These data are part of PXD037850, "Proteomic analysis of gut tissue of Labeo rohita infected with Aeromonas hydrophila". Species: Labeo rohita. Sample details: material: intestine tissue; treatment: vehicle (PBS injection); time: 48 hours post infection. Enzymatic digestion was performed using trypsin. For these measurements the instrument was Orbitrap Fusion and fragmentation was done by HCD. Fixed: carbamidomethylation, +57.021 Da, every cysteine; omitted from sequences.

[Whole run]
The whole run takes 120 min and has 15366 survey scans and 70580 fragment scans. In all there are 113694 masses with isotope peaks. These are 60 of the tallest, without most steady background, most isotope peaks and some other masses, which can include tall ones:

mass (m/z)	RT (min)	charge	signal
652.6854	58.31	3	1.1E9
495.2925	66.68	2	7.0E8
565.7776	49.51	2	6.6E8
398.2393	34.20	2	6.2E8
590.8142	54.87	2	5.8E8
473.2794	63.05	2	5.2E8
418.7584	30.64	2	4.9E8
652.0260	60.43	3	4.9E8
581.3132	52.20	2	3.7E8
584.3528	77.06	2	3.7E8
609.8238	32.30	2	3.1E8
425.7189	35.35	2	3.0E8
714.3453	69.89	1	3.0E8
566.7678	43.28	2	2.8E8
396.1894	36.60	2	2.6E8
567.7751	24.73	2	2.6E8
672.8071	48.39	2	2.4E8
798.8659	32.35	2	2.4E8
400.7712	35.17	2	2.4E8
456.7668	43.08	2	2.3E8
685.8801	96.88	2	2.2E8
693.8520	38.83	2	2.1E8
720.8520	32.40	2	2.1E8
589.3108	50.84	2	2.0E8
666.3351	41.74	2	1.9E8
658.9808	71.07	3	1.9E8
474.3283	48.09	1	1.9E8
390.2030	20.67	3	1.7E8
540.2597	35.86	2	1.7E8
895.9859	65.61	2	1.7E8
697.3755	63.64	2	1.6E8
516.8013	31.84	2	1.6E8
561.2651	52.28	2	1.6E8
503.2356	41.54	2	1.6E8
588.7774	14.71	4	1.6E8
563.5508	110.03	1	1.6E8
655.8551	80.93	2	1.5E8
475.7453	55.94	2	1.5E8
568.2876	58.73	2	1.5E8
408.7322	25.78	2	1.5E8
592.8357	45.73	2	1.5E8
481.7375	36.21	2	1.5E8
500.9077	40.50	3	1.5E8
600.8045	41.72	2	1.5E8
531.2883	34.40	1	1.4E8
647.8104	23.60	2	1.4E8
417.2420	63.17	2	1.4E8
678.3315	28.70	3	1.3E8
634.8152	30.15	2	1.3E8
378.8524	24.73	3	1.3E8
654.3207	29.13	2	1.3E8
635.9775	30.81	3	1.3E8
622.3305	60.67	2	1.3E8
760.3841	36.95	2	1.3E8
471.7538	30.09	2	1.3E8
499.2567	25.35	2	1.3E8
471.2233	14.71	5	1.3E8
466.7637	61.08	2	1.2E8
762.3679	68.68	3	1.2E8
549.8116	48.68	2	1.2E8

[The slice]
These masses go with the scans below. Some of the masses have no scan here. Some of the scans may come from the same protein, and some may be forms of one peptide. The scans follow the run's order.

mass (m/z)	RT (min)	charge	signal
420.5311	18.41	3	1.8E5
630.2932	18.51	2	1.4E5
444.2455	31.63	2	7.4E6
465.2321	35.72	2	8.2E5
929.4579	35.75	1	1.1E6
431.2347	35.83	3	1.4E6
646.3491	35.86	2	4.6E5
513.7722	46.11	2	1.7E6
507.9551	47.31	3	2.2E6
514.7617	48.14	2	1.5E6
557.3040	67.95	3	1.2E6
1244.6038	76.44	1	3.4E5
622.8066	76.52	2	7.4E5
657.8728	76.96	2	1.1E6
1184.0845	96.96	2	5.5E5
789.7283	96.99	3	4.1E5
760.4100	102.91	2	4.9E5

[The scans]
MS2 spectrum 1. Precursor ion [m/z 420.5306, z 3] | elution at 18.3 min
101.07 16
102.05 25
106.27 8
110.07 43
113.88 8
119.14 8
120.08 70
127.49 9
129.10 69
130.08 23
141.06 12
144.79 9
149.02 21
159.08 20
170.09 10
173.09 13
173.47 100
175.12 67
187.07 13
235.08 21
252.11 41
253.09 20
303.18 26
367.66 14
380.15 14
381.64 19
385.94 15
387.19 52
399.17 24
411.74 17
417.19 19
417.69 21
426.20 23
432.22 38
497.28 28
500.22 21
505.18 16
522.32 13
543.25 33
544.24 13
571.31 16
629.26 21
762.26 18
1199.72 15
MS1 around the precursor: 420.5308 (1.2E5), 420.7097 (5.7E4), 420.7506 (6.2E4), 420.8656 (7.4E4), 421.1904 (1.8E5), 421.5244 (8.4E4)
Assigned peaks: y1 +R (175.12), y2 +Q (303.18), y3 +E (432.22), b2 +NH (252.11), b3 +F (399.17), b4 +T (500.22), b5 +E (629.26), y4-NH3 (543.25), b2-NH3 (235.08), imm(Q) (101.07), imm(E) (102.05), imm(H) (110.07), imm(F) (120.08)
Top candidate: NHFTEAQEQR [99%]
Source protein: Sulfotransferase (ROHU_017123, A0A498NHS5)

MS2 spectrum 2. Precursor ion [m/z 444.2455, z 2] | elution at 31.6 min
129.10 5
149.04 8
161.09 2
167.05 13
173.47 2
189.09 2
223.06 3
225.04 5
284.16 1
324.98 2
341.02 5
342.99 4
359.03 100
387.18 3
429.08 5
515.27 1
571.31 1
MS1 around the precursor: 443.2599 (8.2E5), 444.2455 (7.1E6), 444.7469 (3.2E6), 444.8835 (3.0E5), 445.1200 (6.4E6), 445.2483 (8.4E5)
Assigned peaks: b3 +KEE (387.18), y1-H2O (129.10)
Top candidate: KEEEKPK [60%] or something unlisted [40%]
Source protein: Ankyrin-2-like isoform X2 (ROHU_016736, A0A498NIJ5), if the peptide is right

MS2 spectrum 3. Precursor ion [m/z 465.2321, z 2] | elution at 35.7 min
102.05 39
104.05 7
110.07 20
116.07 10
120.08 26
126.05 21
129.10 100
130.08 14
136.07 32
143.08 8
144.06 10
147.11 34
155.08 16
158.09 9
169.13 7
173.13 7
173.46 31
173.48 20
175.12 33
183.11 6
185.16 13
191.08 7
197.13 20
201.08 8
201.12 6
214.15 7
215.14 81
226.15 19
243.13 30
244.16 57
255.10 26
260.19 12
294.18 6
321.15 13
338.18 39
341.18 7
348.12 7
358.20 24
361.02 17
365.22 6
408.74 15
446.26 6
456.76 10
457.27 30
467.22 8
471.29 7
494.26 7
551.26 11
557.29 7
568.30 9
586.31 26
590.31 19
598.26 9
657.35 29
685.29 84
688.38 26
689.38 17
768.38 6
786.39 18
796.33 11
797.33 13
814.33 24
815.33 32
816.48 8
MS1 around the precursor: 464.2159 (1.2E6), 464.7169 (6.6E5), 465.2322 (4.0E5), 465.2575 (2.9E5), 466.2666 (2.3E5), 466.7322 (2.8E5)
Assigned peaks: y1 +K (147.11), y2 +P (244.16), y3 +N (358.20), y4 +V (457.27), y5 +E (586.31), y6 +A (657.35), y7 +E (786.39), b1 +[+42.0106]-T (144.06), y1-H2O (129.10), y1-NH3 (130.08), y2-H2O (226.15), y3-NH3 (341.18), y5-H2O (568.30), y7-H2O (768.38), b2-H2O (255.10), a1 (116.07), imm(E) (102.05)
Top candidate: [+42.0106]-TEAEVNPK [99%]
Source protein: NHP2-like protein 1 (H4Q32_016829, A0ABQ8M7L4)
Likely also present: LESMEYR (2+, m/z 464.22): y1 (175.12), b2 (243.13), y2 (338.18), y3 (467.22), y4 (598.26), y5 (685.29), y6 (814.33)

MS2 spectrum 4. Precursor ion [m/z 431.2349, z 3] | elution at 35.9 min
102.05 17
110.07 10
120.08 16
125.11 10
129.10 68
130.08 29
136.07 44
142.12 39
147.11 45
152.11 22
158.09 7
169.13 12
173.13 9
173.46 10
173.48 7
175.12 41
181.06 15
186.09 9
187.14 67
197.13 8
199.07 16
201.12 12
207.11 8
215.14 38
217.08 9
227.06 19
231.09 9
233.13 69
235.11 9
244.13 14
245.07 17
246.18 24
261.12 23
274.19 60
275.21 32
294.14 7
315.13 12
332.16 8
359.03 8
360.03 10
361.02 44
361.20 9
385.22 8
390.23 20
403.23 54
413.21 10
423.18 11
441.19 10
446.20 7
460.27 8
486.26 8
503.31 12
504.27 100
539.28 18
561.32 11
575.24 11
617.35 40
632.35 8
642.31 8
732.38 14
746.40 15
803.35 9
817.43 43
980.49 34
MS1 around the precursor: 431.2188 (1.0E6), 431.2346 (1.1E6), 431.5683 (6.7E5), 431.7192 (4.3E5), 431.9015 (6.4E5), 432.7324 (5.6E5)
Assigned peaks: y1 +K (147.11), y2 +K (275.21), y3 +D (390.23), y4 +I (503.31), y5 +E (632.35), y6 +N (746.40), y7 +A (817.43), y8 +Y (980.49), y9^2+ +P (539.28), b2 +LT (215.14), y1-H2O (129.10), y1-NH3 (130.08), b2-H2O (197.13), b6-H2O (642.31), a2 (187.14), internal-ANE (315.13), internal-PYA (332.16), internal-PYAN (446.20), internal-PYANE (575.24), imm(E) (102.05), imm(Y) (136.07)
Top candidate: LTPYANEIDKK [99%]
Source protein: Isovaleryl-CoA dehydrogenase, mitochondrial (ROHU_024793, A0A498MHV3)
Likely also present: EDLTEVR (2+, m/z 431.22): y1 (175.12), b2 (245.07), y2 (274.19), y3 (403.23), y4 (504.27), y5 (617.35), y6 (732.38)

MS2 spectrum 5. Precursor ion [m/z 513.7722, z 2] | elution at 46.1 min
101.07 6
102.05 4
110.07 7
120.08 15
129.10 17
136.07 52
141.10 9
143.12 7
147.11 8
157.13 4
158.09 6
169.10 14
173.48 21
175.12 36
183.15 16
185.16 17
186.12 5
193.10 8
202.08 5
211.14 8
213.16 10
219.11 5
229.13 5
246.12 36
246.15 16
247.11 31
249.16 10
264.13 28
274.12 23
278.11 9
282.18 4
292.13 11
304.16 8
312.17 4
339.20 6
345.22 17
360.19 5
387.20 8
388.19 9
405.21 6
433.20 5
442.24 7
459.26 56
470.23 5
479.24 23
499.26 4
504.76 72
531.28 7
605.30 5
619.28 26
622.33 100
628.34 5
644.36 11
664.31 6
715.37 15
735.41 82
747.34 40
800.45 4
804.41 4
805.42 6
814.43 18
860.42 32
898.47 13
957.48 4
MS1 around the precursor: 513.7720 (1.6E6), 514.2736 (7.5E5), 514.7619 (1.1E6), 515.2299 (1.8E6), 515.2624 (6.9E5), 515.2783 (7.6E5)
Assigned peaks: y1 +R (175.12), y2 +A (246.15), y3 +V (345.22), y4 +N (459.26), y5 +Y (622.33), y6 +L (735.41), y7 +Y (898.47), b2 +QY (292.13), b3 +L (405.21), y1-NH3 (158.09), y2-NH3 (229.13), y4-NH3 (442.24), y5-NH3 (605.30), b2-H2O (274.12), b3-H2O (387.20), b3-NH3 (388.19), b5-H2O (664.31), a1 (101.07), a2 (264.13), p-H2O^2+ (504.76), internal-YN (278.11), imm(Y) (136.07)
Top candidate: QYLYNVAR [99%]
Source protein: Isovaleryl-CoA dehydrogenase, mitochondrial (ROHU_024793, A0A498MHV3)

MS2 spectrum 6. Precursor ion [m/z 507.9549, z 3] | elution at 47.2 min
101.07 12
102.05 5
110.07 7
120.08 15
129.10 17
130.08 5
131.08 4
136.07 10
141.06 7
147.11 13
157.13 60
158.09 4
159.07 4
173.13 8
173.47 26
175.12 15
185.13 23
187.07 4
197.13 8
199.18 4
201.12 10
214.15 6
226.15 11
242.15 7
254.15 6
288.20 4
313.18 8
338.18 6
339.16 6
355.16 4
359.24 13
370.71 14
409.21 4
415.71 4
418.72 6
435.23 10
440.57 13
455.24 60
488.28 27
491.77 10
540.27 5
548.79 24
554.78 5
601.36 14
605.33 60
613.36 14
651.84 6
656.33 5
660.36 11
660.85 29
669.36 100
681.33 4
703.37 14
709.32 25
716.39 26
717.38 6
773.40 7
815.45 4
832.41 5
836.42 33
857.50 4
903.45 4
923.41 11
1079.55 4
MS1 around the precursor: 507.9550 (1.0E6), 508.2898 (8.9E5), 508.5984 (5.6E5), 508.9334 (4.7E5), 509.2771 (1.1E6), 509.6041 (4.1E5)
Assigned peaks: y1 +R (175.12), y6^2+ (370.71), y7^2+ +E (435.23), y8^2+ +L (491.77), y9^2+ +N (548.79), y10^2+ +L (605.33), y11^2+ +Q (669.36), b2 +AI (185.13), b3 +Q (313.18), y1-NH3 (158.09), y9-NH3 (1079.55), y9-NH3^2+ (540.27), y11-H2O^2+ (660.36), y11-NH3^2+ (660.85), a2 (157.13), internal-IQ-CO (214.15), internal-IQ (242.15), imm(Q) (101.07), imm(E) (102.05)
Top candidate: AIQLNLEQRPSPR [99%]
Source protein: Sulfotransferase (ROHU_017123, A0A498NHS5)

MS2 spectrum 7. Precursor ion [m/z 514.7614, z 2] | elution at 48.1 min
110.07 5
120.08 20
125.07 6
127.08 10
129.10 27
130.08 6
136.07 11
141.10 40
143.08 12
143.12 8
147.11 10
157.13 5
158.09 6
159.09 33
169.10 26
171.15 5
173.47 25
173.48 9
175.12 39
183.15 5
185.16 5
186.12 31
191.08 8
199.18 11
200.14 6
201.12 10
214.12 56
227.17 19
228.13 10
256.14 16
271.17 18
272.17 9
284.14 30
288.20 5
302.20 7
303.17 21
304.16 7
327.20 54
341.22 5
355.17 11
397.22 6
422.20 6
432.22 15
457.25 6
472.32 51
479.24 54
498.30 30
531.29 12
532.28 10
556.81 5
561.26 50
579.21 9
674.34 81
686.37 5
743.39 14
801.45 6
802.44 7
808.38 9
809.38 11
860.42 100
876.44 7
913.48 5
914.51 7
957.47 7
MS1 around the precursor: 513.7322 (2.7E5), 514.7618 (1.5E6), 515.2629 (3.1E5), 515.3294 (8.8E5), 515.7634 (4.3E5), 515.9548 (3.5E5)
Assigned peaks: y1 +R (175.12), y2 +Q (303.17), y3 +E (432.22), y4 +E (561.26), y5 +L (674.34), y6 +W (860.42), y7 +P (957.47), y7^2+ (479.24), b2 +AP (169.10), b3 +W (355.17), y1-NH3 (158.09), y6-NH3^2+ (422.20), a2 (141.10), internal-PW-CO (256.14), internal-PW (284.14), internal-PWL (397.22), imm(W) (159.09)
Top candidate: APWLEEQR [99%]
Source protein: Sulfotransferase (ROHU_017123, A0A498NHS5)

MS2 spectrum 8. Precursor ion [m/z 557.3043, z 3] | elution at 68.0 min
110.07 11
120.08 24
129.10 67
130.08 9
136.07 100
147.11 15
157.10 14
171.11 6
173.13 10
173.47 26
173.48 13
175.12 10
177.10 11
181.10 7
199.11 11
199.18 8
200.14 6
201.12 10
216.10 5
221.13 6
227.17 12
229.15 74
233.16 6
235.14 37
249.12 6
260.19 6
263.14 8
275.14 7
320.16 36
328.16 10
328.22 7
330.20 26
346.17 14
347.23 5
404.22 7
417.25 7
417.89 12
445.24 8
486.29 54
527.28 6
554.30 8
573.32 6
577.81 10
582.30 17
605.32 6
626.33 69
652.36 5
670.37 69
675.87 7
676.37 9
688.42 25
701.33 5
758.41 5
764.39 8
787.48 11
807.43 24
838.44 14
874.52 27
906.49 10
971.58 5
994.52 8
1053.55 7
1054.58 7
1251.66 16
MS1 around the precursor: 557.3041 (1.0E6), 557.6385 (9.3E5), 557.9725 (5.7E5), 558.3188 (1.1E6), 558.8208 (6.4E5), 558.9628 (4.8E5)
Assigned peaks: y1 +K (147.11), y2 +L (260.19), y3 +S (347.23), y5 +PE (573.32), y6 +P (670.37), y7 +H (807.43), y7^2+ (404.22), y8 +V (906.49), y9 +F (1053.55), y9^2+ (527.28), y10^2+ +T (577.81), y11 +P (1251.66), y11^2+ (626.33), y12^2+ +V (675.87), b2 +GV (157.10), b3 +Y (320.16), b7 (764.39), y1-NH3 (130.08), y3-NH3 (330.20), y6-H2O (652.36), y8-NH3^2+ (445.24), a2 (129.10), internal-PT-CO (171.11), internal-SL-CO (173.13), internal-PT-H2O (181.10), internal-PT (199.11), internal-SL (201.12), internal-TF-CO (221.13), internal-VY-CO (235.14), internal-TF (249.12), internal-VY (263.14), internal-PTF-H2O (328.16), internal-PTF (346.17), internal-PTFVH (582.30), imm(H) (110.07), imm(F) (120.08), imm(Y) (136.07), y12^2+ isotope (676.37)
Top candidate: GVYVPTFVHPPESLK [99%]
Source protein: Sulfotransferase (ROHU_017123, A0A498NHS5)

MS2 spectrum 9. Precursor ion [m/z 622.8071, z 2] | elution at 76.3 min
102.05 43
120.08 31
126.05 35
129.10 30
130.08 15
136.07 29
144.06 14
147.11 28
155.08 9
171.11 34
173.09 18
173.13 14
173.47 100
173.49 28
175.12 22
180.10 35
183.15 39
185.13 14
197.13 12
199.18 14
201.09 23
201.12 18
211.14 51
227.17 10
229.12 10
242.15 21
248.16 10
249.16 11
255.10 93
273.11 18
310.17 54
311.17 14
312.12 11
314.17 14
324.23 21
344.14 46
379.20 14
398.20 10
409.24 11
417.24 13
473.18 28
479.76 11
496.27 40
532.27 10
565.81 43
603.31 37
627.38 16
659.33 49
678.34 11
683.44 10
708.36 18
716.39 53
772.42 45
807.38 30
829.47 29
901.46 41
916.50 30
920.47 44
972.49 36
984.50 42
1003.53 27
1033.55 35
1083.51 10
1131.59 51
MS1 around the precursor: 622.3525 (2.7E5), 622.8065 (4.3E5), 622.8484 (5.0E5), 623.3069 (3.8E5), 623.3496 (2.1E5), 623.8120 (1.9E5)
Assigned peaks: y1 +K (147.11), y2 +Y (310.17), y3 +V (409.24), y4 +S (496.27), y5 +Y (659.33), y6 +L (772.42), y7 +E (901.46), y8 +A (972.49), b1 +[+42.0106]-T (144.06), b2 +E (273.11), b3 +A (344.14), b4 +E (473.18), y1-H2O (129.10), y1-NH3 (130.08), b2-H2O (255.10), internal-AEL (314.17), imm(E) (102.05), imm(Y) (136.07)
Top candidate: [+42.0106]-TEAELYSVYK [99%]
Source protein: Sulfotransferase (ROHU_017123, A0A498NHS5)
Likely also present: IGASSLLADIER (2+, m/z 622.85): b2 (171.11), y1 (175.12), b3 (242.15), y3 (417.24), y4 (532.27), y5 (603.31), y6 (716.39), y7 (829.47), y8 (916.50), y9 (1003.53), y11 (1131.59)

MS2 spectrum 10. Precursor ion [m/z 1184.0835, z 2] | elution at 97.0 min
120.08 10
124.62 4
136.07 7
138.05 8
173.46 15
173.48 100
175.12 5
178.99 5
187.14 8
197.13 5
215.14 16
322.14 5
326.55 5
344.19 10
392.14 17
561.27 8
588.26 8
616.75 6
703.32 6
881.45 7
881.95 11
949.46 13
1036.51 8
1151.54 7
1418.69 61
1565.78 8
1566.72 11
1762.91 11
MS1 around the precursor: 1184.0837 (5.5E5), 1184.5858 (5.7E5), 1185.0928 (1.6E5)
Assigned peaks: y1 +R (175.12), y5 (561.27), y9 (1036.51), y10 +D (1151.54), y13 +PAV (1418.69), y14 +F (1565.78), y16^2+ +PV (881.45), b2 +TL (215.14), b6 (703.32), b8 +VF (949.46), b2-H2O (197.13), b3-H2O (344.19), b5-H2O (588.26), a2 (187.14), internal-FED (392.14), imm(F) (120.08), y16^2+ isotope (881.95)
Top candidate: TLFEDPVFPAVDQSLFSQGNR [90%]
Source protein: Calpain-5-like protein (ROHU_014283, A0A498NTJ9)

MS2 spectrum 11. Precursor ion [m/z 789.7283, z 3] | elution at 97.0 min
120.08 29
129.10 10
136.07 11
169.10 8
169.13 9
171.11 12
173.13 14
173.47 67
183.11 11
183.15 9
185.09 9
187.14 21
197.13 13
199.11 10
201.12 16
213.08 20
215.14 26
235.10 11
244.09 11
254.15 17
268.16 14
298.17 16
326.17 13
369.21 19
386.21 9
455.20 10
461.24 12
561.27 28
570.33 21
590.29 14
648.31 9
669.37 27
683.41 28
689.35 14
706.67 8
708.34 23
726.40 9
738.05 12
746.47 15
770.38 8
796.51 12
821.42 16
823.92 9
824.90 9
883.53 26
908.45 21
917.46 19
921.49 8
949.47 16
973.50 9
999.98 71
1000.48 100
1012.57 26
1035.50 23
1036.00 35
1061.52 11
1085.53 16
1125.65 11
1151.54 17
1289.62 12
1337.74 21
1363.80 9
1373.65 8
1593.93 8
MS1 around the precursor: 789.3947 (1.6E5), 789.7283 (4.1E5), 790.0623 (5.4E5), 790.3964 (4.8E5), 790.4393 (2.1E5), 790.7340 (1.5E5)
Same neutral mass as scan 10, at another charge and at about the same time. Shared peaks include scan 10's b2, b8, y5 and y10.
Assigned peaks: y5 (561.27), y6 +F (708.34), y7 +L (821.42), y8 +S (908.45), y10 +DQ (1151.54), b2 +TL (215.14), b8 (949.47), y15-H2O^2+ (823.92), b2-H2O (197.13), a2 (187.14), imm(F) (120.08)
Top candidate: TLFEDPVFPAVDQSLFSQGNR [90%]
Source protein: Calpain-5-like protein (ROHU_014283, A0A498NTJ9)

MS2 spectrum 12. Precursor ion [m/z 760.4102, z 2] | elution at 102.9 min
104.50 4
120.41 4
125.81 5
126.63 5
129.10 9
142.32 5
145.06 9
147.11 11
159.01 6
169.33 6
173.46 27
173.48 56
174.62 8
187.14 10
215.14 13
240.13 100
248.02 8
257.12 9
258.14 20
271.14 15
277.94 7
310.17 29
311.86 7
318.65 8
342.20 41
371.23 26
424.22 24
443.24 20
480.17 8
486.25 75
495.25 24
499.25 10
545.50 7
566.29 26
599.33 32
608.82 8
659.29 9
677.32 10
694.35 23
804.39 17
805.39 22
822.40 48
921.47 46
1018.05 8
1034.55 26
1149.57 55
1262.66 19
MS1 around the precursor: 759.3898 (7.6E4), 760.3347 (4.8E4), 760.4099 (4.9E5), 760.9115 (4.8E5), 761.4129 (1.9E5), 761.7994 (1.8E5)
Assigned peaks: y1 +K (147.11), y2 +Y (310.17), y3 +N (424.22), y4 +A (495.25), y5 +A (566.29), y6 +Q (694.35), y7 +Q (822.40), y8 +V (921.47), y9 +L (1034.55), y10 +D (1149.57), y11 +L (1262.66), b1 +[+43.0058]-T (145.06), b2 +I (258.14), b3 +L (371.23), b4 +D (486.25), b5 +L (599.33), y1-H2O (129.10), y6-NH3 (677.32), y7-NH3 (805.39), b2-H2O (240.13), internal-QQ (257.12), internal-QAA (271.14), internal-ILD (342.20)
Top candidate: [+43.0058]-TILDLVQQAANYK [90%]
Source protein: NHP2-like protein 1 (H4Q32_016829, A0ABQ8M7L4)

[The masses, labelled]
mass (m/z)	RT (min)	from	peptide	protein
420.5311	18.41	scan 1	NHFTEAQEQR	Sulfotransferase (A0A498NHS5)
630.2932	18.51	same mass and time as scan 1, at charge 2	NHFTEAQEQR	Sulfotransferase (A0A498NHS5)
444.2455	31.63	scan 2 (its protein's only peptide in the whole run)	KEEEKPK (uncertain)	Ankyrin-2-like isoform X2 (A0A498NIJ5), if the peptide is right (rests on one peptide)
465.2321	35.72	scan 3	[+42.0106]-TEAEVNPK	NHP2-like protein 1 (A0ABQ8M7L4)
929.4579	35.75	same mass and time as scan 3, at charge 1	[+42.0106]-TEAEVNPK	NHP2-like protein 1 (A0ABQ8M7L4)
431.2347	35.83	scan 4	LTPYANEIDKK	Isovaleryl-CoA dehydrogenase, mitochondrial (A0A498MHV3)
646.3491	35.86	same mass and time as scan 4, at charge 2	LTPYANEIDKK	Isovaleryl-CoA dehydrogenase, mitochondrial (A0A498MHV3)
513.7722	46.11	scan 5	QYLYNVAR	Isovaleryl-CoA dehydrogenase, mitochondrial (A0A498MHV3)
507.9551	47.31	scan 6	AIQLNLEQRPSPR	Sulfotransferase (A0A498NHS5)
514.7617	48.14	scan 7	APWLEEQR	Sulfotransferase (A0A498NHS5)
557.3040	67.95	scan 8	GVYVPTFVHPPESLK	Sulfotransferase (A0A498NHS5)
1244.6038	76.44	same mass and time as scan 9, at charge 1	[+42.0106]-TEAELYSVYK	Sulfotransferase (A0A498NHS5)
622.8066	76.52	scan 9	[+42.0106]-TEAELYSVYK	Sulfotransferase (A0A498NHS5)
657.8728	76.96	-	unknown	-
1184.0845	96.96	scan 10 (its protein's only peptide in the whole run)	TLFEDPVFPAVDQSLFSQGNR	Calpain-5-like protein (A0A498NTJ9) (rests on one peptide)
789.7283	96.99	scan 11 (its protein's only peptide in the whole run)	TLFEDPVFPAVDQSLFSQGNR	Calpain-5-like protein (A0A498NTJ9) (rests on one peptide)
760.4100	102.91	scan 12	[+43.0058]-TILDLVQQAANYK	NHP2-like protein 1 (A0ABQ8M7L4)

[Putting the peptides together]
- Scans 1, 6, 7, 8 and 9: 5 peptides of Sulfotransferase (ROHU_017123, A0A498NHS5). These scans cover residues 2-26, 76-96 and 259-268 of its 287 residues.
- Scans 3 and 12: 2 peptides of NHP2-like protein 1 (H4Q32_016829, A0ABQ8M7L4). These scans cover residues 36-43 and 55-67 of its 162 residues.
- Scans 4 and 5: 2 peptides of Isovaleryl-CoA dehydrogenase, mitochondrial (ROHU_024793, A0A498MHV3). These scans cover residues 85-95 and 360-367 of its 445 residues.